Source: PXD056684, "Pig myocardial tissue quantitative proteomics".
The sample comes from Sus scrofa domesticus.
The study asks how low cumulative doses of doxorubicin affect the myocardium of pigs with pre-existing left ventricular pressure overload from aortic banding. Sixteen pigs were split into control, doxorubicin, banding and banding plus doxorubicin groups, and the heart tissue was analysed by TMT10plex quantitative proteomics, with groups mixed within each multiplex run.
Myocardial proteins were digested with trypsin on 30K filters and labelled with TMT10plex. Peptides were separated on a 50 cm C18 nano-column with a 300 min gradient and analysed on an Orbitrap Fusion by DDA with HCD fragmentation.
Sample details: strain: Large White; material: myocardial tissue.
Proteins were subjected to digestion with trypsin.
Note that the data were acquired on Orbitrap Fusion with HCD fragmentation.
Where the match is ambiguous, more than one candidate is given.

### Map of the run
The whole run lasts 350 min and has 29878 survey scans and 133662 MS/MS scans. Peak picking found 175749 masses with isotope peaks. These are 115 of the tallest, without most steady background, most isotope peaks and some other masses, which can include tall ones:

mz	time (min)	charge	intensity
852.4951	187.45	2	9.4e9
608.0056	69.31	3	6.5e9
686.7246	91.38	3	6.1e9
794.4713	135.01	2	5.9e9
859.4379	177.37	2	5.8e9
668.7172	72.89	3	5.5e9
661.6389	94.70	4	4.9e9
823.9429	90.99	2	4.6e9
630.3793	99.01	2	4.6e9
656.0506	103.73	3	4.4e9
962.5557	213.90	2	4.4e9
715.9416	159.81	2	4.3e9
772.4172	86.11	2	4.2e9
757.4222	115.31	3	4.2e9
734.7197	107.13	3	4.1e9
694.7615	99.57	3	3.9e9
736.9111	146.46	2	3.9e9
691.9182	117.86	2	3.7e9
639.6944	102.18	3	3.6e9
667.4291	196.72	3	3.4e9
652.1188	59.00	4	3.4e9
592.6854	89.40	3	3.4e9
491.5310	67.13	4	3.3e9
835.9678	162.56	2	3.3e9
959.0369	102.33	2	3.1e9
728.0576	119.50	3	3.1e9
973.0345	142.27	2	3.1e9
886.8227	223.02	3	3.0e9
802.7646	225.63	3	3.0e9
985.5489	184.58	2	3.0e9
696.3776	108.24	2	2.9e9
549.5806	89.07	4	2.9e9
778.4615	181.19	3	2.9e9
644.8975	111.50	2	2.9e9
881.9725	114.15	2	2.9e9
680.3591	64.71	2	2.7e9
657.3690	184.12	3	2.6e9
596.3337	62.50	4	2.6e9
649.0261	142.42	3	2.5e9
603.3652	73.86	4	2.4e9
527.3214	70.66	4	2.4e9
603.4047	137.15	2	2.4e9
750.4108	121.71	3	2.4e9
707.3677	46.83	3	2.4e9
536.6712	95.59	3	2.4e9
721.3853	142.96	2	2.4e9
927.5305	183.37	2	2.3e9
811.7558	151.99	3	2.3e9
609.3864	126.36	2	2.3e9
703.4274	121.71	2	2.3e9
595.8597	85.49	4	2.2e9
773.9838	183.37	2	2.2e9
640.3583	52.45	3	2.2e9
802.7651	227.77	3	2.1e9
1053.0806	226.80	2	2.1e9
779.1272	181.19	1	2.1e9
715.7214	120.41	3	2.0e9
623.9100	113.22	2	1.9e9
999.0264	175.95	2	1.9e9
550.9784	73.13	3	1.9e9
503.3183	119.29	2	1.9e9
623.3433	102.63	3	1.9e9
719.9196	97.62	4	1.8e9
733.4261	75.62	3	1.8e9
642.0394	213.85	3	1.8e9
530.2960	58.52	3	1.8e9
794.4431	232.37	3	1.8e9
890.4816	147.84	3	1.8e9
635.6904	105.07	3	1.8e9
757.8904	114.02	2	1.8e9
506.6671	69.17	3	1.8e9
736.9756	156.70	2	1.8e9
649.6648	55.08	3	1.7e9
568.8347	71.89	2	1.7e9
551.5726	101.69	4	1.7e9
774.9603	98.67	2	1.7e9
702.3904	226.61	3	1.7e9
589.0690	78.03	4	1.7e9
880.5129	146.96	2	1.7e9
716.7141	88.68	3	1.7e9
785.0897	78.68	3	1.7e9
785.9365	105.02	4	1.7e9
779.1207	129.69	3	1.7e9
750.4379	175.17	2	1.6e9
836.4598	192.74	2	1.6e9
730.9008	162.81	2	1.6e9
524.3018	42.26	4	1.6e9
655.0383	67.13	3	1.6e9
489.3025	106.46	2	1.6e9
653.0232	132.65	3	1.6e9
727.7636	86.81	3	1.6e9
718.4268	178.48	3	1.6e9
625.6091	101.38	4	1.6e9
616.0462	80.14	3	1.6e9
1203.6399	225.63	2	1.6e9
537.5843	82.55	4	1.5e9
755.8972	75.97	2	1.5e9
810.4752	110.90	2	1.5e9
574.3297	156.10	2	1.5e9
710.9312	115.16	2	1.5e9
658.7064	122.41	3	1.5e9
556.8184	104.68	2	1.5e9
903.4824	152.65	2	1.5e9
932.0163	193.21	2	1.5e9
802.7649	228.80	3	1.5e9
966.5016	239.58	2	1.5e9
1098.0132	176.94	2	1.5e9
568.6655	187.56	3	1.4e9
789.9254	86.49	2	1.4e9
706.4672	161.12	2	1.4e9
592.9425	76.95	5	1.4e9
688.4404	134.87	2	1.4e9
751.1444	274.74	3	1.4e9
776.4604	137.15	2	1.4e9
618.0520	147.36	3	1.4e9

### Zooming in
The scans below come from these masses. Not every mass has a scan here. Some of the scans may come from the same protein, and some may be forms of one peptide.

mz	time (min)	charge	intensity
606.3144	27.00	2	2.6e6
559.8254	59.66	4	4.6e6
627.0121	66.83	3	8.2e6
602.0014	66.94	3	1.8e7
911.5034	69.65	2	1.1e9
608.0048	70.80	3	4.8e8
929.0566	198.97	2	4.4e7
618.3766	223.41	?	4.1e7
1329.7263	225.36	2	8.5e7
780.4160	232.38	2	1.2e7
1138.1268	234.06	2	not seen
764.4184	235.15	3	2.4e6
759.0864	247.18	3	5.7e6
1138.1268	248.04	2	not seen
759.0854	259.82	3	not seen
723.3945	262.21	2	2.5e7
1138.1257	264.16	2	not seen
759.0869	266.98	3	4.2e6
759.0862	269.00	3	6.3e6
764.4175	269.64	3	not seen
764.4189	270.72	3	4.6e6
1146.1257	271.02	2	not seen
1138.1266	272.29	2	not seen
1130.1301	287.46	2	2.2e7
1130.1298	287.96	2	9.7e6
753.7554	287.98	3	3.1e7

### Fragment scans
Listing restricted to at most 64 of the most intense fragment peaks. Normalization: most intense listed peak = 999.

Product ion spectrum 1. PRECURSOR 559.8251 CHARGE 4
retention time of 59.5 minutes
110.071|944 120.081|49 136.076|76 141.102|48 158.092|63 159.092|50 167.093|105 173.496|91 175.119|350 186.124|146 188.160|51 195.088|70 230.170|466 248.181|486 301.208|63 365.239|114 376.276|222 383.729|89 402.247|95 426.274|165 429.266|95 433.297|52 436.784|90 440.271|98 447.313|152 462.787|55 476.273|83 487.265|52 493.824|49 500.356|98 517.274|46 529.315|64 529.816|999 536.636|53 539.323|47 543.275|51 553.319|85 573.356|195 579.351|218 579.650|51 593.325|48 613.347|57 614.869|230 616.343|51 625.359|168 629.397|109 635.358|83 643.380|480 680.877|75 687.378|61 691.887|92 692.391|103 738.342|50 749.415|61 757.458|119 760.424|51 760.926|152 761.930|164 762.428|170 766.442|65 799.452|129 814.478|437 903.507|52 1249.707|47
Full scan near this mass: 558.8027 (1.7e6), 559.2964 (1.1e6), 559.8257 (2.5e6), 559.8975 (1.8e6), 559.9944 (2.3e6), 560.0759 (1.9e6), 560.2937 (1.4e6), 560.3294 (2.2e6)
Ions assigned: y1 +R 175.119; y4 +VLI 500.356; y5 +E 629.397; y6 +Q 757.458; y7 +G 814.478; y8++ +H 476.273; b4++ 436.784; b6++ +AD 529.816; b7++ +V 579.351; b8++ +A 614.869; b9++ +G 643.380; b12+++ +HGQ 536.636; b13+++ +E 579.650; y1-NH3 158.092; internal-GH-CO 167.093; internal-GH 195.088; Imm-H 110.071; intact tag 230.170
Proposed peptide: (tmt)-GK(tmt)VEADVAGHGQEVLIR (near certain, 99%)
Protein: Myoglobin (MB, P02189)

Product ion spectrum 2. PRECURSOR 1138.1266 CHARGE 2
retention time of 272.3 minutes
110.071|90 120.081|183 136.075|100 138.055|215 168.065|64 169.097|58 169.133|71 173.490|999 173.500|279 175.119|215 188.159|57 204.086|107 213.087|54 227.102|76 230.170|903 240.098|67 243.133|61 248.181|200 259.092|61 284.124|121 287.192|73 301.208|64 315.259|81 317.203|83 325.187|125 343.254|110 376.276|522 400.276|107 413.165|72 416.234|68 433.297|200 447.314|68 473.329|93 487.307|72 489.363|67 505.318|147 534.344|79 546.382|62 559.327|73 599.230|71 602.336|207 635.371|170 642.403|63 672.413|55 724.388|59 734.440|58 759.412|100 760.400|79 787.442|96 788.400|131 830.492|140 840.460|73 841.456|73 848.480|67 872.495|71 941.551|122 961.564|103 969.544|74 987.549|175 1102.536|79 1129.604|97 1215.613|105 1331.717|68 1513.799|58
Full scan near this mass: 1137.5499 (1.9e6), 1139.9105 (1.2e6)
Ions assigned: y1 +K(tmt) 376.276; y2 +G 433.297; y3 +W(ox) 635.371; y4 +V 734.440; y5 +N 848.480; y6 +L 961.564; b1 +(tmt)-G 287.192; b2 +L 400.276; b3 +S 487.307; b4 +D 602.336; b6 +GE 788.400; b8 +WQ 1102.536; b9 +L 1215.613; a6 760.400; prec-NH3++ 1129.604; intact tag 230.170
Proposed peptide: (tmt)-GLSDGEWQLVLNVW(ox)GK(tmt) (very likely, 90%)
Protein: Myoglobin (MB, P02189)

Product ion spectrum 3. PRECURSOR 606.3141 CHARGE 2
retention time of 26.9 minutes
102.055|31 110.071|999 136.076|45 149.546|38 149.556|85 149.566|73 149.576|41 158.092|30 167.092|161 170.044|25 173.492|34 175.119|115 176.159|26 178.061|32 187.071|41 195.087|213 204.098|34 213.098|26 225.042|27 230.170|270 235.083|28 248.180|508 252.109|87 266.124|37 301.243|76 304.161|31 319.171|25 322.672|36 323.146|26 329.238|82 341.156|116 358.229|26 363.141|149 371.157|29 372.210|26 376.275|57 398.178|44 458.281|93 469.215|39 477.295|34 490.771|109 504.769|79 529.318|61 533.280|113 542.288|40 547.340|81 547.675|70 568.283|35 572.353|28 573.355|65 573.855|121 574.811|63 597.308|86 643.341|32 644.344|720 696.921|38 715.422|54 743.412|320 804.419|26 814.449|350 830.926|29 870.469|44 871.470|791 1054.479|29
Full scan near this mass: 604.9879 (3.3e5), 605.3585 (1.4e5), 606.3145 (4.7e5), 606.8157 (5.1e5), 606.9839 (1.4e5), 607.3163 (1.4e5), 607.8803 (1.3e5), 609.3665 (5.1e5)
Ions assigned: y2 +GQ 204.098; y3 +H 341.156; y4 +G 398.178; y5 +A 469.215; y6 +V 568.283; b1 +(tmt)-V 329.238; b2 +E 458.281; b3 +A 529.318; b4 +D 644.344; b5 +V 743.412; b6 +A 814.449; b7 +G 871.470; b8++ +H 504.769; b9++ +G 533.280; y2-NH3 187.071; y3-H2O 323.146; a1 301.243; a5 715.422; prec-H2O++ 597.308; internal-GH-CO 167.092; internal-GH 195.087; internal-GHG 252.109; internal-AGH 266.124; Imm-E 102.055; Imm-H 110.071; intact tag 230.170
Proposed peptide: (tmt)-VEADVAGHGQ (near certain, 99%)
Protein: Myoglobin (MB, P02189)

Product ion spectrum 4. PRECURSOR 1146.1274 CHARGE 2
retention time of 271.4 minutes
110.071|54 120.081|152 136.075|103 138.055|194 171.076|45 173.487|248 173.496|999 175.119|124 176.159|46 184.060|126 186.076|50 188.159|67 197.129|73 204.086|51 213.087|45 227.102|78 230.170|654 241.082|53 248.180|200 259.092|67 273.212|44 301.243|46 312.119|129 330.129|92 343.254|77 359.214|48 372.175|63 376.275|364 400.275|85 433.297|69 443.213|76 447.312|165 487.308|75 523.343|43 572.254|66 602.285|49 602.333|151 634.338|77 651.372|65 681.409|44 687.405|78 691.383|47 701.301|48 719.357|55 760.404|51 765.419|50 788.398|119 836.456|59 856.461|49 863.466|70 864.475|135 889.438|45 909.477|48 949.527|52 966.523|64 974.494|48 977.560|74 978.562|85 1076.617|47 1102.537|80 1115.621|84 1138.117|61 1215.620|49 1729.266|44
Relative to scan 2, this peptide measures about 16.00 Da heavier. Shared peaks include scan 2's b2, b3, b4, b6, b8, b9, y1 and y2. Moved by the same mass: scan 2's y3 to 651.372, y5 to 864.475, y6 to 977.560.
Ions assigned: y1 +K(tmt) 376.275; y2 +G 433.297; y3 +W(diox) 651.372; y5 +NV 864.475; y6 +L 977.560; b2 +(tmt)-GL 400.275; b3 +S 487.308; b4 +D 602.333; b6 +GE 788.398; b8 +WQ 1102.537; b9 +L 1215.620; y3-NH3 634.338; y12-H2O++ 836.456; a6 760.404; intact tag 230.170; y6 M+1 978.562
Proposed peptide: (tmt)-GLSDGEWQLVLNVW(diox)GK(tmt) (very likely, 90%)
Protein: Myoglobin (MB, P02189)

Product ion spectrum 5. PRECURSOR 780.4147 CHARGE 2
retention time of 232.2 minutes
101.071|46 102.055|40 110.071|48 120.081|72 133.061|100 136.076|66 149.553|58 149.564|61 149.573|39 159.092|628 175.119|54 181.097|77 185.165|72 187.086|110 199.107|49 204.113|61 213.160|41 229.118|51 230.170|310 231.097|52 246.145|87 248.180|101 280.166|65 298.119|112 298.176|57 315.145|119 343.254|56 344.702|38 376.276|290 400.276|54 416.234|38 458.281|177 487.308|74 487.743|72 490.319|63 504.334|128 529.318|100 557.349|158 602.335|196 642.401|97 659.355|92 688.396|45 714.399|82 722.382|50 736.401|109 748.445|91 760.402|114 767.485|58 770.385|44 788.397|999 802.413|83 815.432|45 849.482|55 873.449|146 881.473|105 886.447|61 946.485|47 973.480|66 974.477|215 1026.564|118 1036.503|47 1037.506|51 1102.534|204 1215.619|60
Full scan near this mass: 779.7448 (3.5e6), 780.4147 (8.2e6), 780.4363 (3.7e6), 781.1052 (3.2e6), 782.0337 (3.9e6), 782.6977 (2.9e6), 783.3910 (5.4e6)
Compared with scan 2, this peptide measures about 715.42 Da lighter. Shared peaks include that scan's b2, b3, b4, b6, b8 and b9. Shifted by that mass: that scan's y5 to 133.061 (y1 here), y6 to 246.145 (y2 here).
Ions assigned: y1 +N 133.061; y2 +L 246.145; b2 +(tmt)-GL 400.276; b3 +S 487.308; b4 +D 602.335; b5 +G 659.355; b6 +E 788.397; b7 +W 974.477; b8 +Q 1102.534; b9 +L 1215.619; y2-NH3 229.118; b6-H2O 770.385; a6 760.402; a7 946.485; Imm-Q 101.071; Imm-E 102.055; Imm-W 159.092; intact tag 230.170
Proposed peptide: (tmt)-GLSDGEWQLVLN (near certain, 99%)
Protein: Myoglobin (MB, P02189)

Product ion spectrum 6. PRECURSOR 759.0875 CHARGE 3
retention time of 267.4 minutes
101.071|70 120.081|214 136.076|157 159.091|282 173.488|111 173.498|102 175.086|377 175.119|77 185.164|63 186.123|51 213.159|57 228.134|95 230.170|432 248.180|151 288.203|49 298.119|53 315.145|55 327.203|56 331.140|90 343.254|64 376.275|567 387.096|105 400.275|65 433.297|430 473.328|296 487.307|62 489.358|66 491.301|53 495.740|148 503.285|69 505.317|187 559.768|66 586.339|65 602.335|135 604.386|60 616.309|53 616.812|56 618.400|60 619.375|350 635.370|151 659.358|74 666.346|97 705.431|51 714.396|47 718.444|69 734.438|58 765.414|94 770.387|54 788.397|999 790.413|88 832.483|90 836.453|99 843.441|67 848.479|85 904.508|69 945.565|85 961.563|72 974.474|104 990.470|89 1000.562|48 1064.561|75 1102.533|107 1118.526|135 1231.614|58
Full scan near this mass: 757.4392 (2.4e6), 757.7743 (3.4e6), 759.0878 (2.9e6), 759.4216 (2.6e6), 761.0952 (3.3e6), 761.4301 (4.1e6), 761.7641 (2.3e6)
Same neutral mass as scan 2, in a different charge state, but 5 min earlier. A modification may sit on another residue here, which would move the fragments between the two sites. The peaks in common include that scan's b2, b3, b4, b6, y1 and y2.
Ions assigned: y1 +K(tmt) 376.275; y2 +G 433.297; y3 +W 619.375; y4 +V 718.444; y5 +N 832.483; y6 +L 945.565; b2 +(tmt)-GL 400.275; b3 +S 487.307; b4 +D 602.335; b5 +G 659.358; b6 +E 788.397; b7 +W(ox) 990.470; b8 +Q 1118.526; b9 +L 1231.614; b6-H2O 770.387; internal-LV-CO 185.164; internal-LV 213.159; internal-LN 228.134; internal-VLN 327.203; internal-W(ox)Q 331.140; Imm-Q 101.071; Imm-W 159.091; intact tag 230.170
Proposed peptide: (tmt)-GLSDGEW(ox)QLVLNVWGK(tmt) (likely, 75%)
Protein: Myoglobin (MB, P02189), if the peptide is right

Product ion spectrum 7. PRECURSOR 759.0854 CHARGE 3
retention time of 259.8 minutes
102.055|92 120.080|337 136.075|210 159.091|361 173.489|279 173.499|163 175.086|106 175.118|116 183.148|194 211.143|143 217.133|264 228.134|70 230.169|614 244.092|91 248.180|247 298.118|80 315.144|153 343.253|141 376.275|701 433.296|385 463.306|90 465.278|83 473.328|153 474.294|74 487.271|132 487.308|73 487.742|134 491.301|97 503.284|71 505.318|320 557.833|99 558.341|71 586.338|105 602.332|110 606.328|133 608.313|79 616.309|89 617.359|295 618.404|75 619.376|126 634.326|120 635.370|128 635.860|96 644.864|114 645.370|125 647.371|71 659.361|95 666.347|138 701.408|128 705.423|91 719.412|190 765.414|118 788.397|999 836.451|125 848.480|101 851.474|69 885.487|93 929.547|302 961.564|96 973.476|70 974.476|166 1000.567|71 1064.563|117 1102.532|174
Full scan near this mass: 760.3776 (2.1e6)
Same neutral mass as scan 2, in a different charge state, but 12 min earlier. The peaks in common include scan 2's b4, b6, b8, y1, y2, y3, y5 and y6.
Ions assigned: y1 +K(tmt) 376.275; y2 +G 433.296; y3 +W(ox) 635.370; y5 +NV 848.480; y6 +L 961.564; b3 +(tmt)-GLS 487.308; b4 +D 602.332; b5 +G 659.361; b6 +E 788.397; b7 +W 974.476; b8 +Q 1102.532; y3-H2O 617.359; Imm-E 102.055; Imm-W 159.091; intact tag 230.169
Proposed peptide: (tmt)-GLSDGEWQLVLNVW(ox)GK(tmt) (likely, 75%)
Protein: Myoglobin (MB, P02189), if the peptide is right

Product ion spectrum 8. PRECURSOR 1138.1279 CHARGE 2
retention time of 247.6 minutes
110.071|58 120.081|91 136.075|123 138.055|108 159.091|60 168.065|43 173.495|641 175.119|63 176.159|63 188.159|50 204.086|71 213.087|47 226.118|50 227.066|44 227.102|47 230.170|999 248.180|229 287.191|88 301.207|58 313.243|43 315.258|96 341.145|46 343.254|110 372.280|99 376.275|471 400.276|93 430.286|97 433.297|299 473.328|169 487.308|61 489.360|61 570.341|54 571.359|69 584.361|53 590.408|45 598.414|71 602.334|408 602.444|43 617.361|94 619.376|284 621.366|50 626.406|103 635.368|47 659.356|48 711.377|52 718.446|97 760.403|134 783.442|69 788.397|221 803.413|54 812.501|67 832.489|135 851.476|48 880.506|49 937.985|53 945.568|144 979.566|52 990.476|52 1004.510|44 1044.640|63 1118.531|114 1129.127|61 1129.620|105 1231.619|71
Same precursor as scan 2, but 25 min earlier. A modification may sit on another residue here, which would move the fragments between the two sites. Shared peaks include that scan's b1, b2, b3, b4, b6, y1 and y2.
Ions assigned: y1 +K(tmt) 376.275; y2 +G 433.297; y3 +W 619.376; y4 +V 718.446; y5 +N 832.489; y6 +L 945.568; y7 +V 1044.640; b1 +(tmt)-G 287.191; b2 +L 400.276; b3 +S 487.308; b4 +D 602.334; b5 +G 659.356; b6 +E 788.397; b7 +W(ox) 990.476; b8 +Q 1118.531; b9 +L 1231.619; a2 372.280; a6 760.403; prec-H2O++ 1129.127; prec-NH3++ 1129.620; Imm-W 159.091; intact tag 230.170
Proposed peptide: (tmt)-GLSDGEW(ox)QLVLNVWGK(tmt) (very likely, 90%)
Protein: Myoglobin (MB, P02189)

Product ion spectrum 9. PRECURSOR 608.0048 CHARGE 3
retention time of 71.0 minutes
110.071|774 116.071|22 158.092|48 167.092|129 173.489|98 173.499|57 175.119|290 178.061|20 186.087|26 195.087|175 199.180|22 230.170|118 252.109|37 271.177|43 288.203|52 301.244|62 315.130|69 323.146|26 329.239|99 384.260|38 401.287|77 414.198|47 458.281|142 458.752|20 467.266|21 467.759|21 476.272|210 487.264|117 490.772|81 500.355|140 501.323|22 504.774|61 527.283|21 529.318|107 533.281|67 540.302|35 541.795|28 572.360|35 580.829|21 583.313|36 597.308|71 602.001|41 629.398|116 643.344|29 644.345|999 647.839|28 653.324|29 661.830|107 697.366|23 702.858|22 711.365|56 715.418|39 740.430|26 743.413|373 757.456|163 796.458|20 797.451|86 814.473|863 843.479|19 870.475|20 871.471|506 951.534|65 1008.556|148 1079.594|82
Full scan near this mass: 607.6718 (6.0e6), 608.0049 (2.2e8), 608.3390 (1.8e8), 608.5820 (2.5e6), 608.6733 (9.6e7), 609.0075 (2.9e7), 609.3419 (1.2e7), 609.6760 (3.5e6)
Relative to scan 1, the neutral mass is about 414.28 Da lighter. Shared peaks include that scan's y1, y4, y5, y6, y7 and y8++.
Ions assigned: y1 +R 175.119; y2 +I 288.203; y3 +L 401.287; y4 +V 500.355; y5 +E 629.398; y6 +Q 757.456; y7 +G 814.473; y8 +H 951.534; y8++ 476.272; y9 +G 1008.556; y10 +A 1079.594; y10++ 540.302; b1 +(tmt)-V 329.239; b2 +E 458.281; b3 +A 529.318; b4 +D 644.345; b5 +V 743.413; b7 +AG 871.471; b9++ +HG 533.281; b10++ +Q 597.308; b11++ +E 661.830; b12++ +V 711.365; y1-NH3 158.092; y2-NH3 271.177; y3-NH3 384.260; y6-NH3 740.430; y7-NH3 797.451; y8-H2O++ 467.266; y8-NH3++ 467.759; y11-H2O++ 580.829; a1 301.244; a3 501.323; a5 715.418; a7 843.479; prec-H2O+++ 602.001; internal-GH-CO 167.092; internal-GQ 186.087; internal-GH 195.087; internal-GHG 252.109; internal-GQE 315.130; internal-HGQ 323.146; internal-GQEV 414.198; Imm-H 110.071; intact tag 230.170
Proposed peptide: (tmt)-VEADVAGHGQEVLIR (near certain, 99%)
Protein: Myoglobin (MB, P02189)

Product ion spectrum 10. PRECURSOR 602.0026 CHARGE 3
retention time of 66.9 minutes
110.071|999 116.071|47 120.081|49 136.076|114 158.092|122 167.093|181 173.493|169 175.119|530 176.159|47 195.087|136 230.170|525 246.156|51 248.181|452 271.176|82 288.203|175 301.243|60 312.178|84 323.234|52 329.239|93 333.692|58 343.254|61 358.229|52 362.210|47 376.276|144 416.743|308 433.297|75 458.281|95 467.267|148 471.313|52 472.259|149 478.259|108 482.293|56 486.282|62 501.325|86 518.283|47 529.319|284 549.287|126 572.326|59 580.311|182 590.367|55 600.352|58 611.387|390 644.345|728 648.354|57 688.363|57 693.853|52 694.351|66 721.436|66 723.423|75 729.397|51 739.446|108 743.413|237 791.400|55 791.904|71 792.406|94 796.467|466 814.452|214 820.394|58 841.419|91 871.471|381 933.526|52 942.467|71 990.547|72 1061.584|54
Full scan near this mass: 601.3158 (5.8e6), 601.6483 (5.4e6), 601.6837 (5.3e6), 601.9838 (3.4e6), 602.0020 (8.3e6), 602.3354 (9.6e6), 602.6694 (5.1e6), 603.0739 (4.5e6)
Against scan 9, the neutral mass is about 18.01 Da lighter. Recurring here: scan 9's b1, b2, b3, b4, b5, b7, y1 and y2. Shifted by that mass, divided by the ion's charge: that scan's y5 to 611.387, y6 to 739.446, y7 to 796.467, y8 to 933.526, y8++ to 467.267.
Ions assigned: y1 +R 175.119; y2 +I 288.203; y5 +E(-h2o)VL 611.387; y6 +Q 739.446; y7 +G 796.467; y8 +H 933.526; y8++ 467.267; y9 +G 990.547; y10 +A 1061.584; b1 +(tmt)-V 329.239; b2 +E 458.281; b3 +A 529.319; b4 +D 644.345; b5 +V 743.413; b6 +A 814.452; b7 +G 871.471; y1-NH3 158.092; y2-NH3 271.176; y6-H2O 721.436; b12-NH3++ 693.853; a1 301.243; a3 501.325; internal-GH-CO 167.093; internal-GH 195.087; Imm-H 110.071; intact tag 230.170; b12-NH3++ M+1 694.351
Proposed peptide: (tmt)-VEADVAGHGQE(-h2o)VLIR (very likely, 85%)
Protein: Myoglobin (MB, P02189)

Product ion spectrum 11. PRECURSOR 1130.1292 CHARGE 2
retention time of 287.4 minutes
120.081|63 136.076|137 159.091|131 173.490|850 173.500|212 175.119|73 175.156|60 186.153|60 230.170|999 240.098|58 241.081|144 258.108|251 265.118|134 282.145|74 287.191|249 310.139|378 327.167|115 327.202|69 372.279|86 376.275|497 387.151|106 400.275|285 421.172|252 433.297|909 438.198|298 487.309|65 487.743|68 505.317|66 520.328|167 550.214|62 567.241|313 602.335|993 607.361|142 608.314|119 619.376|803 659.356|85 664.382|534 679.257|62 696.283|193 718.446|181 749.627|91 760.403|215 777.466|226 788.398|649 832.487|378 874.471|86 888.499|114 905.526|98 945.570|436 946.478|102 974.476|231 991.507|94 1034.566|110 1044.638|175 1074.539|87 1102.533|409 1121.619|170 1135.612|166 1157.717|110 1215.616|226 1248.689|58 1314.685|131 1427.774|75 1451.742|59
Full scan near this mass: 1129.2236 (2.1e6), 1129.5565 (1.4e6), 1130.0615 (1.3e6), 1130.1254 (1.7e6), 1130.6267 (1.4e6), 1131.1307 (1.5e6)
Against scan 2, this peptide measures about 15.99 Da lighter. The peaks in common include scan 2's b2, b3, b4, b6, b8, b9, y1 and y2. Moved by the same mass: that scan's y3 to 619.376, y4 to 718.446, y5 to 832.487, y6 to 945.570.
Ions assigned: y1 +K(tmt) 376.275; y2 +G 433.297; y3 +W 619.376; y4 +V 718.446; y5 +N 832.487; y6 +L 945.570; y7 +V 1044.638; y8 +L 1157.717; b1 +(tmt)-G 287.191; b2 +L 400.275; b3 +S 487.309; b4 +D 602.335; b5 +G 659.356; b6 +E 788.398; b7 +W 974.476; b8 +Q 1102.533; b9 +L 1215.616; b10 +V 1314.685; b11 +L 1427.774; a2 372.279; a6 760.403; a7 946.478; a8 1074.539; prec-NH3++ 1121.619; internal-VLN 327.202; Imm-W 159.091; intact tag 230.170
Proposed peptide: (tmt)-GLSDGEWQLVLNVWGK(tmt) (near certain, 99%)
Protein: Myoglobin (MB, P02189)

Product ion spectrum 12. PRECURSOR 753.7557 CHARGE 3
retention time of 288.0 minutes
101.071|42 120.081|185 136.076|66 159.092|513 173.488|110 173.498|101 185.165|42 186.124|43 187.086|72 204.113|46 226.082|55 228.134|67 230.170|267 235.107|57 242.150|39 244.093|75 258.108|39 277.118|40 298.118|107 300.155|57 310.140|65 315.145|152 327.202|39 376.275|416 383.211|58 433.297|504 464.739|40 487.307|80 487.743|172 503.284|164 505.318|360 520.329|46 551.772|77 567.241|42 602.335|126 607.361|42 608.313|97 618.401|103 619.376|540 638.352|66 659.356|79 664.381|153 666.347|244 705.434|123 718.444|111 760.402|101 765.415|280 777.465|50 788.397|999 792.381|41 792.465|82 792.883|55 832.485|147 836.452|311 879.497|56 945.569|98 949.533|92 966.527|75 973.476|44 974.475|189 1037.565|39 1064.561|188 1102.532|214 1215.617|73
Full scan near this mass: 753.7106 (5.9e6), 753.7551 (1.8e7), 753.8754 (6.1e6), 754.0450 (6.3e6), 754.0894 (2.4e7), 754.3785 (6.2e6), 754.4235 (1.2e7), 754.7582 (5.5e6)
The same neutral mass as scan 11, in a different charge state. Recurring here: scan 11's b8, b9, y1, y2, y3, y4, y5 and y6.
Ions assigned: y1 +K(tmt) 376.275; y2 +G 433.297; y3 +W 619.376; y4 +V 718.444; y5 +N 832.485; y6 +L 945.569; b3 +(tmt)-GLS 487.307; b4 +D 602.335; b5 +G 659.356; b6 +E 788.397; b7 +W 974.475; b8 +Q 1102.532; b9 +L 1215.617; a6 760.402; internal-LN 228.134; internal-QL 242.150; internal-WQ 315.145; internal-VLN 327.202; Imm-Q 101.071; Imm-W 159.092; intact tag 230.170
Proposed peptide: (tmt)-GLSDGEWQLVLNVWGK(tmt) (near certain, 99%)
Protein: Myoglobin (MB, P02189)

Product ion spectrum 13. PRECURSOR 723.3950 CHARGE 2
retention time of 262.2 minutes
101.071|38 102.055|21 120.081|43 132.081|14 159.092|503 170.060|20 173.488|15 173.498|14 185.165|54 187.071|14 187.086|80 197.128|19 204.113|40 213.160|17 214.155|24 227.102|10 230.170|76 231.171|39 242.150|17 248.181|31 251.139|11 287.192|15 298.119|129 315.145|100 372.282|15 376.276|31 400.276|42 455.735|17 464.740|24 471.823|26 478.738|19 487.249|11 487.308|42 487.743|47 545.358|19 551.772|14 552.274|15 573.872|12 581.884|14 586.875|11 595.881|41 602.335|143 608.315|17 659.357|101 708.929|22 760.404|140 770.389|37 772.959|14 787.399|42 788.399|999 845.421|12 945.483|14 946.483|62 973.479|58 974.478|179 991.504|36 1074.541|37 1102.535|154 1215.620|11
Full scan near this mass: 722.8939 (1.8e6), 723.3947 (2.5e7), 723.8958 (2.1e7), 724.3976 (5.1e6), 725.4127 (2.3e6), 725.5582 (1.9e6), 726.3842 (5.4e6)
Against scan 5, the neutral mass is about 114.04 Da lighter. The peaks in common include scan 5's b2, b3, b4, b5, b6, b7, b8 and b9.
Ions assigned: y2 +VL 231.171; b1 +(tmt)-G 287.192; b2 +L 400.276; b3 +S 487.308; b4 +D 602.335; b5 +G 659.357; b6 +E 788.399; b7 +W 974.478; b8 +Q 1102.535; b9 +L 1215.620; y2-H2O 213.160; b6-H2O 770.389; a2 372.282; a6 760.404; a7 946.483; a8 1074.541; internal-GE 187.071; internal-QL-CO 214.155; internal-QL 242.150; internal-WQ 315.145; Imm-Q 101.071; Imm-E 102.055; Imm-W 159.092; intact tag 230.170
Proposed peptide: (tmt)-GLSDGEWQLVL (near certain, 99%)
Protein: Myoglobin (MB, P02189)

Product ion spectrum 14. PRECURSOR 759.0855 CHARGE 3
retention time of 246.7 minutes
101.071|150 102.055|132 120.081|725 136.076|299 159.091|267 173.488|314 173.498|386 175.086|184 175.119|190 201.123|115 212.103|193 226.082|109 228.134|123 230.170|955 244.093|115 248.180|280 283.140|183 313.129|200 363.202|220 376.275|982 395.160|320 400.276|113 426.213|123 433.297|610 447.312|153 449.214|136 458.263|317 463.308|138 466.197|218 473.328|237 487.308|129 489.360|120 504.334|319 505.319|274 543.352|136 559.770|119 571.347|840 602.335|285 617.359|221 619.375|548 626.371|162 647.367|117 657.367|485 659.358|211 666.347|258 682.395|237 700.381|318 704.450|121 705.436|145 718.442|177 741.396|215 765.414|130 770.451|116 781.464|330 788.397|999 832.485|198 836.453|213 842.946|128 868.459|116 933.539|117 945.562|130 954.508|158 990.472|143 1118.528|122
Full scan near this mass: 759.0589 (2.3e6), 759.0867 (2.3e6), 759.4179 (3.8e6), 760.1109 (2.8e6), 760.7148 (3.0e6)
Same neutral mass as scan 2, in a different charge state, but 26 min earlier. A modification may sit on another residue here, which would move the fragments between the two sites. The peaks in common include scan 2's b2, b3, b4, b6, y1 and y2.
Ions assigned: y1 +K(tmt) 376.275; y2 +G 433.297; y3 +W 619.375; y4 +V 718.442; y5 +N 832.485; y6 +L 945.562; b2 +(tmt)-GL 400.276; b3 +S 487.308; b4 +D 602.335; b5 +G 659.358; b6 +E 788.397; b7 +W(ox) 990.472; b8 +Q 1118.528; Imm-Q 101.071; Imm-E 102.055; Imm-W 159.091; intact tag 230.170
Proposed peptide: (tmt)-GLSDGEW(ox)QLVLNVWGK(tmt) (very likely, 90%)
Protein: Myoglobin (MB, P02189)

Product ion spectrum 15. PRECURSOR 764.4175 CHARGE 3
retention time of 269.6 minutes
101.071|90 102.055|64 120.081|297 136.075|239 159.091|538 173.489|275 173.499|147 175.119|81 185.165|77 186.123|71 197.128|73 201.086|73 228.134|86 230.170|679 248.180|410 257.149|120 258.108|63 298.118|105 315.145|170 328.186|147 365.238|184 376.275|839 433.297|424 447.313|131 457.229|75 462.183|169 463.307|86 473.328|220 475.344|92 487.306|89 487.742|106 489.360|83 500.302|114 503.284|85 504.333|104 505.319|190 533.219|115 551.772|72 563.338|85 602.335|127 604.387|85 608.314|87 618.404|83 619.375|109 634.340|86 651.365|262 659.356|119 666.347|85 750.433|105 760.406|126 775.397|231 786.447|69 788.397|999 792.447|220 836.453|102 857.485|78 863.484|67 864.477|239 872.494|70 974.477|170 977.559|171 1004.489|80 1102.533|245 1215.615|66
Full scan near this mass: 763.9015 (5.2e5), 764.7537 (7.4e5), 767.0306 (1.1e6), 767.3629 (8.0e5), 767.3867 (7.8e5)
The same neutral mass as scan 4, in a different charge state, but 2 min earlier. Recurring here: that scan's b6, b8, b9, y1, y2, y3, y5 and y6.
Ions assigned: y1 +K(tmt) 376.275; y2 +G 433.297; y3 +W(diox) 651.365; y4 +V 750.433; y5 +N 864.477; y6 +L 977.559; b3 +(tmt)-GLS 487.306; b4 +D 602.335; b5 +G 659.356; b6 +E 788.397; b7 +W 974.477; b8 +Q 1102.533; b9 +L 1215.615; y3-NH3 634.340; y12-H2O++ 836.453; a6 760.406; internal-LN 228.134; internal-WQ 315.145; Imm-Q 101.071; Imm-E 102.055; Imm-W 159.091; intact tag 230.170
Proposed peptide: (tmt)-GLSDGEWQLVLNVW(diox)GK(tmt) (very likely, 90%)
Protein: Myoglobin (MB, P02189)

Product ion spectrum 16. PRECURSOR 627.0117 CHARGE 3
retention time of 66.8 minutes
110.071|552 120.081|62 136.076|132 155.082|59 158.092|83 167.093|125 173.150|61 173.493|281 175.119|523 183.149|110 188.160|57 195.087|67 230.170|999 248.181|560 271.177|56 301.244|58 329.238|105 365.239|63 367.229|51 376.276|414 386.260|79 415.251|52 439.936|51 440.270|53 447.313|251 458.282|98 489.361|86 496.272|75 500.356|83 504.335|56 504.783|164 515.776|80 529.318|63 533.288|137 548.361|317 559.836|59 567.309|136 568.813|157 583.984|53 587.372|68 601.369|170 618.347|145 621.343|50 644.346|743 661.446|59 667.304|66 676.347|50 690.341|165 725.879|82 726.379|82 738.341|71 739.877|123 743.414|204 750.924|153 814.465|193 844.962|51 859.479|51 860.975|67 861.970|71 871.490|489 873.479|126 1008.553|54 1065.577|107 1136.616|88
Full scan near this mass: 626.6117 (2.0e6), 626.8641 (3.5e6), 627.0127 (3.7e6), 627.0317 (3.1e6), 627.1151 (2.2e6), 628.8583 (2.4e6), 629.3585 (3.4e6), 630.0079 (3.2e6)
Ions assigned: y1 +R 175.119; y4 +VLI 500.356; y8 1008.553; y8++ 504.783; y9 +G 1065.577; y10 +A 1136.616; y10++ 568.813; y11++ +V 618.347; b1 +(tmt)-V 329.238; b2 +E 458.282; b3 +A 529.318; b4 +D 644.346; b5 +V 743.414; b11++ 690.341; b12++ +V 739.877; y1-NH3 158.092; y2-NH3 271.177; y8-NH3++ 496.272; b2-H2O 440.270; a1 301.244; prec-NH3+++ 621.343; Imm-H 110.071; intact tag 230.170
Proposed peptide: (tmt)-VEADVAGH(cam)GQEVLIR (toss-up, 45%); alternatively (tmt)-VEADVAGHGQE(cam)VLIR (long shot, 25%)
Too few site-determining ions to place the modification firmly.
Protein: Myoglobin (MB, P02189), if the peptide is right

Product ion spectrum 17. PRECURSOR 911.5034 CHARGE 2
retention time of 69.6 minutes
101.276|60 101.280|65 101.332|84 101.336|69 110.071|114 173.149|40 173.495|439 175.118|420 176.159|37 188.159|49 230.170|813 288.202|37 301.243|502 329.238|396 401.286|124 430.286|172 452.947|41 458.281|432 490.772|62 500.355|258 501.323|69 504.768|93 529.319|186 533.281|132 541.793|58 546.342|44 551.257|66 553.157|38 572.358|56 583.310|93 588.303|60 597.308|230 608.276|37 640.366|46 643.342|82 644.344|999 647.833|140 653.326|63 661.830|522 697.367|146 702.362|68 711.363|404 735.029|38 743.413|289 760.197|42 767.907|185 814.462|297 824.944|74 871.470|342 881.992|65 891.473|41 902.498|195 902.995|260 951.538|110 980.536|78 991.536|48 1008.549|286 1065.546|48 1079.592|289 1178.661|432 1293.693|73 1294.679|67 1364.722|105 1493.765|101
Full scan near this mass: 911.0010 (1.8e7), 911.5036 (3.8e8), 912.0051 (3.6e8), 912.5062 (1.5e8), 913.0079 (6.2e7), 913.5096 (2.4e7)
Same neutral mass as scan 9, in a different charge state. Recurring here: scan 9's b11++, b12++, y1, y2, y3, y4, y8 and y10.
Ions assigned: y1 +R 175.118; y2 +I 288.202; y3 +L 401.286; y4 +V 500.355; y8 951.538; y10 +AG 1079.592; y11 +V 1178.661; y12 +D 1293.693; y13 +A 1364.722; y14 +E 1493.765; b1 +(tmt)-V 329.238; b2 +E 458.281; b3 +A 529.319; b4 +D 644.344; b5 +V 743.413; b7 +AG 871.470; b8++ +H 504.768; b9 +G 1065.546; b9++ 533.281; b10++ +Q 597.308; b11++ +E 661.830; b12++ +V 711.363; b13++ +L 767.907; y9-NH3 991.536; b10-H2O++ 588.303; b12-H2O++ 702.362; a1 301.243; a2 430.286; a3 501.323; prec-H2O++ 902.498; prec-NH3++ 902.995; Imm-H 110.071; intact tag 230.170
Proposed peptide: (tmt)-VEADVAGHGQEVLIR (near certain, 99%)
Protein: Myoglobin (MB, P02189)

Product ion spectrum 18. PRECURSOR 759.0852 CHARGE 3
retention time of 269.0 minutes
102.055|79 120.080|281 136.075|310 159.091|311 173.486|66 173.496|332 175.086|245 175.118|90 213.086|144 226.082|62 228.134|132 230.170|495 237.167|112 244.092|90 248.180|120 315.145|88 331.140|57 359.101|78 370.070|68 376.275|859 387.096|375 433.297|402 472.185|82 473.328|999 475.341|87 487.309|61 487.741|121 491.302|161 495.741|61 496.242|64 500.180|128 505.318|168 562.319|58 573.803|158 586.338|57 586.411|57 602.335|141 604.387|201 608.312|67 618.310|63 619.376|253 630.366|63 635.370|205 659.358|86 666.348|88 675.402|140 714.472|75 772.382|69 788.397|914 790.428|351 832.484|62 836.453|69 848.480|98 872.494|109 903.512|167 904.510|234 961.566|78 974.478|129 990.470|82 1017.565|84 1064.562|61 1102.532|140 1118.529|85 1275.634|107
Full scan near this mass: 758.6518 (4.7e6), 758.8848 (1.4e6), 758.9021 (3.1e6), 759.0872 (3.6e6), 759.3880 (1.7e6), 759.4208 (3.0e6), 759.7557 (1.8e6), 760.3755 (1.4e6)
Same precursor as scan 14, but 22 min later. A modification may sit on another residue here, which would move the fragments between the two sites. Shared peaks include that scan's b3, b4, b5, b6, y1 and y2.
Ions assigned: y1 +K(tmt) 376.275; y2 +G 433.297; y3 +W(ox) 635.370; y5 +NV 848.480; y6 +L 961.566; b3 +(tmt)-GLS 487.309; b4 +D 602.335; b5 +G 659.358; b6 +E 788.397; b7 +W 974.478; b8 +Q 1102.532; Imm-E 102.055; Imm-W 159.091; intact tag 230.170
Proposed peptide: (tmt)-GLSDGEWQLVLNVW(ox)GK(tmt) (likely, 70%)
Protein: Myoglobin (MB, P02189), if the peptide is right

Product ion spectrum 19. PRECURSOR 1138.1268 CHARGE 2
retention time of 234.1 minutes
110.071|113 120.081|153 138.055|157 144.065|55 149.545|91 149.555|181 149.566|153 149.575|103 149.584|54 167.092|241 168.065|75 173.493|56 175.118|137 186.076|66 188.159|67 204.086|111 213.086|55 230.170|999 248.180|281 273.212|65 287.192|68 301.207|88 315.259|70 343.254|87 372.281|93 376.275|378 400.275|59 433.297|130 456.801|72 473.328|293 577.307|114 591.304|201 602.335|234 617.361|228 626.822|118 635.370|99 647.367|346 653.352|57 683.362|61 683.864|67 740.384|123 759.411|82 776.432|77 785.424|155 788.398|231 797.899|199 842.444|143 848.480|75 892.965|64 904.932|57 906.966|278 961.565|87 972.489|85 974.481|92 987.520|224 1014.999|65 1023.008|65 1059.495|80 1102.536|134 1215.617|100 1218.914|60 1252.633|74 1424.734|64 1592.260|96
The same precursor as scan 2, but 38 min earlier. The peaks in common include that scan's b6, b8, b9, y1, y2, y3, y5 and y6.
Ions assigned: y1 +K(tmt) 376.275; y2 +G 433.297; y3 +W(ox) 635.370; y5 +NV 848.480; y6 +L 961.565; b1 +(tmt)-G 287.192; b2 +L 400.275; b4 +SD 602.335; b6 +GE 788.398; b7 +W 974.481; b8 +Q 1102.536; b9 +L 1215.617; y3-H2O 617.361; a2 372.281; intact tag 230.170
Proposed peptide: (tmt)-GLSDGEWQLVLNVW(ox)GK(tmt) (very likely, 90%)
Protein: Myoglobin (MB, P02189)

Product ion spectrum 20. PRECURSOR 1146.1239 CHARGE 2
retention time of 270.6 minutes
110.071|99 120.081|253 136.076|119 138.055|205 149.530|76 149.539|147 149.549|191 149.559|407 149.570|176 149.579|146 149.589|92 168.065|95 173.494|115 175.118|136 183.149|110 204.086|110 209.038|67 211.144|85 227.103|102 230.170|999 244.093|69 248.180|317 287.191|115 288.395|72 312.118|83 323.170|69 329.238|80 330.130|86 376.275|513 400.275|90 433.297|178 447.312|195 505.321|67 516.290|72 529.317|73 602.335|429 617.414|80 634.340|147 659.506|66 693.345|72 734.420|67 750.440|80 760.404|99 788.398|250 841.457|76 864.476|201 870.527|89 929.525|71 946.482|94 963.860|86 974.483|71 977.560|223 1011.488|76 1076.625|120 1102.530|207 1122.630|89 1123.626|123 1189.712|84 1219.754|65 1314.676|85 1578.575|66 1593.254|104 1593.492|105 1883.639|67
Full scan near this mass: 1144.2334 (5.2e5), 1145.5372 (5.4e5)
The same neutral mass as scan 15, at another charge. Recurring here: scan 15's b6, b7, b8, y1, y2, y4, y5 and y6.
Ions assigned: y1 +K(tmt) 376.275; y2 +G 433.297; y4 +VW(diox) 750.440; y5 +N 864.476; y6 +L 977.560; y7 +V 1076.625; y8 +L 1189.712; y14++ 946.482; b1 +(tmt)-G 287.191; b2 +L 400.275; b4 +SD 602.335; b6 +GE 788.398; b7 +W 974.483; b8 +Q 1102.530; b10 +LV 1314.676; y3-NH3 634.340; a6 760.404; intact tag 230.170
Proposed peptide: (tmt)-GLSDGEWQLVLNVW(diox)GK(tmt) (very likely, 90%)
Protein: Myoglobin (MB, P02189)

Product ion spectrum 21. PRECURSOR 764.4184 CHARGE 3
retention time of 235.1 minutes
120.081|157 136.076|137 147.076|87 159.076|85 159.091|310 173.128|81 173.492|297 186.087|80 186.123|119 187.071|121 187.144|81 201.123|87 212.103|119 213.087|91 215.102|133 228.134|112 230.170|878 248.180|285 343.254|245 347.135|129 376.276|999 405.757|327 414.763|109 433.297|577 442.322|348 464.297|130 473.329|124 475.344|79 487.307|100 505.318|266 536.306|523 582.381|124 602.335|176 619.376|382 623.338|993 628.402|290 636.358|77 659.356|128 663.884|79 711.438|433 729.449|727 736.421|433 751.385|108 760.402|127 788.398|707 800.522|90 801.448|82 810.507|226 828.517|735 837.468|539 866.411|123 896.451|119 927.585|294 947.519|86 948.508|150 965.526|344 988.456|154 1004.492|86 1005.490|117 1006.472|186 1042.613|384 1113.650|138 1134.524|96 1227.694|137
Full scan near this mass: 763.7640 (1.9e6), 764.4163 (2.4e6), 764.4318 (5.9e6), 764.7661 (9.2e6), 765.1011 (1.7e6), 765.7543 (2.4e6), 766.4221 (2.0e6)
The same neutral mass as scan 20, in a different charge state, but 35 min earlier. A modification may sit on another residue here, which would move the fragments between the two sites. Shared peaks include scan 20's b4, b6, y1 and y2.
Ions assigned: y1 +K(tmt) 376.276; y2 +G 433.297; y3 +W 619.376; b3 +(tmt)-GLS 487.307; b4 +D 602.335; b5 +G 659.356; b6 +E 788.398; b7 +W(diox) 1006.472; b8 +Q 1134.524; b7-H2O 988.456; a6 760.402; Imm-W 159.091; intact tag 230.170
Proposed peptide: (tmt)-GLSDGEW(diox)QLVLNVWGK(tmt) (very likely, 90%)
Protein: Myoglobin (MB, P02189)

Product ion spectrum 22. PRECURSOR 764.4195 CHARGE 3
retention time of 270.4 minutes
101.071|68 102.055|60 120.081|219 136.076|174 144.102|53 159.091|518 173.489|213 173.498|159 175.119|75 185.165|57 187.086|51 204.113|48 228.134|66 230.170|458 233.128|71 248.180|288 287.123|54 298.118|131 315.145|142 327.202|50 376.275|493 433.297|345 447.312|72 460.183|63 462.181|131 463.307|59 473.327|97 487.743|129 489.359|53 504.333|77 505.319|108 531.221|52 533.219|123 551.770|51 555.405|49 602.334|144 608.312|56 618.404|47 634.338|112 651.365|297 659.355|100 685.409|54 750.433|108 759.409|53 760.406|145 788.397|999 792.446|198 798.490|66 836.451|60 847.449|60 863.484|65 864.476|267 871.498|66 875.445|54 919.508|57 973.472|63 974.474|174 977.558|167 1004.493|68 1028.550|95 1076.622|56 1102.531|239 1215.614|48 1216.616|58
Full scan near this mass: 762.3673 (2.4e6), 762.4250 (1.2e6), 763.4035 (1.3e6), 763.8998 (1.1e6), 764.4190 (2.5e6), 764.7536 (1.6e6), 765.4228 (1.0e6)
The same precursor as scan 21, but 35 min later. A modification may sit on another residue here, which would move the fragments between the two sites. Recurring here: scan 21's b4, b5, b6, y1 and y2.
Ions assigned: y1 +K(tmt) 376.275; y2 +G 433.297; y3 +W(diox) 651.365; y4 +V 750.433; y5 +N 864.476; y6 +L 977.558; y7 +V 1076.622; b4 602.334; b5 +G 659.355; b6 +E 788.397; b7 +W 974.474; b8 +Q 1102.531; b9 +L 1215.614; y3-NH3 634.338; y5-NH3 847.449; y12-H2O++ 836.451; a6 760.406; internal-LN 228.134; internal-WQ 315.145; internal-VLN 327.202; Imm-Q 101.071; Imm-E 102.055; Imm-W 159.091; intact tag 230.170; b9 M+1 1216.616
Proposed peptide: (tmt)-GLSDGEWQLVLNVW(diox)GK(tmt) (very likely, 90%)
Protein: Myoglobin (MB, P02189)

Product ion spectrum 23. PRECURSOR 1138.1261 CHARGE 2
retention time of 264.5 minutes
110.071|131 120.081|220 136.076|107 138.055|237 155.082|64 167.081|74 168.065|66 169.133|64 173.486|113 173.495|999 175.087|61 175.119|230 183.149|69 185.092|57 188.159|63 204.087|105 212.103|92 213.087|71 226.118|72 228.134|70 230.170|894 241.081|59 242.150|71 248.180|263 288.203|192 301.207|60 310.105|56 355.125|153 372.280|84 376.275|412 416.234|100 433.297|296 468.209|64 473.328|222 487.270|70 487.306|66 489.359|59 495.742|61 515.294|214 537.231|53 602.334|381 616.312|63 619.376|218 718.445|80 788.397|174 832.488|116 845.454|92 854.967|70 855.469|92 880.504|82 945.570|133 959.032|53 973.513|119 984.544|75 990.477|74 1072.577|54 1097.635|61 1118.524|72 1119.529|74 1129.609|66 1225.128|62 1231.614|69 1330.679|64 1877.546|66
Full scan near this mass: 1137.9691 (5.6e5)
Same precursor as scan 2, but 8 min earlier. A modification may sit on another residue here, which would move the fragments between the two sites. Shared peaks include that scan's b3, b4, b6, y1 and y2.
Ions assigned: y1 +K(tmt) 376.275; y2 +G 433.297; y3 +W 619.376; y4 +V 718.445; y5 +N 832.488; y6 +L 945.570; b3 +(tmt)-GLS 487.306; b4 +D 602.334; b6 +GE 788.397; b7 +W(ox) 990.477; b8 +Q 1118.524; b9 +L 1231.614; b10 +V 1330.679; a2 372.280; prec-NH3++ 1129.609; intact tag 230.170; b8 M+1 1119.529
Proposed peptide: (tmt)-GLSDGEW(ox)QLVLNVWGK(tmt) (very likely, 90%)
Protein: Myoglobin (MB, P02189)

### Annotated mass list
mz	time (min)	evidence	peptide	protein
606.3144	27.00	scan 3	(tmt)-VEADVAGHGQ	MB
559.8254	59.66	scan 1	(tmt)-GK(tmt)VEADVAGHGQEVLIR	MB
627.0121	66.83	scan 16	(tmt)-VEADVAGH(cam)GQEVLIR (only a guess)	MB, if the peptide is right
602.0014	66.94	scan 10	(tmt)-VEADVAGHGQE(-h2o)VLIR	MB
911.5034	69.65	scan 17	(tmt)-VEADVAGHGQEVLIR	MB
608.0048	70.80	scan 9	(tmt)-VEADVAGHGQEVLIR	MB
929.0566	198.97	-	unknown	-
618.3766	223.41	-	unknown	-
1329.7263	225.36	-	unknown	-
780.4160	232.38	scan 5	(tmt)-GLSDGEWQLVLN	MB
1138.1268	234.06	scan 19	(tmt)-GLSDGEWQLVLNVW(ox)GK(tmt)	MB
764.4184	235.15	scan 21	(tmt)-GLSDGEW(diox)QLVLNVWGK(tmt)	MB
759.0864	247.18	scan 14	(tmt)-GLSDGEW(ox)QLVLNVWGK(tmt)	MB
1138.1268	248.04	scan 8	(tmt)-GLSDGEW(ox)QLVLNVWGK(tmt)	MB
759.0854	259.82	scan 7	(tmt)-GLSDGEWQLVLNVW(ox)GK(tmt) (uncertain)	MB, if the peptide is right
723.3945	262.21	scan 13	(tmt)-GLSDGEWQLVL	MB
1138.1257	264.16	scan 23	(tmt)-GLSDGEW(ox)QLVLNVWGK(tmt)	MB
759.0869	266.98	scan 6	(tmt)-GLSDGEW(ox)QLVLNVWGK(tmt) (uncertain)	MB, if the peptide is right
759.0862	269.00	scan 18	(tmt)-GLSDGEWQLVLNVW(ox)GK(tmt) (uncertain)	MB, if the peptide is right
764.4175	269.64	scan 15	(tmt)-GLSDGEWQLVLNVW(diox)GK(tmt)	MB
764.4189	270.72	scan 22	(tmt)-GLSDGEWQLVLNVW(diox)GK(tmt)	MB
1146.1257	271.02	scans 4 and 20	(tmt)-GLSDGEWQLVLNVW(diox)GK(tmt)	MB
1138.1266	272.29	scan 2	(tmt)-GLSDGEWQLVLNVW(ox)GK(tmt)	MB
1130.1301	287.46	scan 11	(tmt)-GLSDGEWQLVLNVWGK(tmt)	MB
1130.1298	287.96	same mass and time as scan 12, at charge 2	(tmt)-GLSDGEWQLVLNVWGK(tmt)	MB
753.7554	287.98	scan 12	(tmt)-GLSDGEWQLVLNVWGK(tmt)	MB

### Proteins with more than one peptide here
- Scans 1, 2, 3, 4, 5, 8, 9, 10, 11, 12, 13, 14, 15, 17, 19, 20, 21, 22 and 23: 6 peptides of Myoglobin (MB, P02189). These scans cover residues 2-32 of its 154 residues. Scans 6, 7, 16 and 18 may belong here too.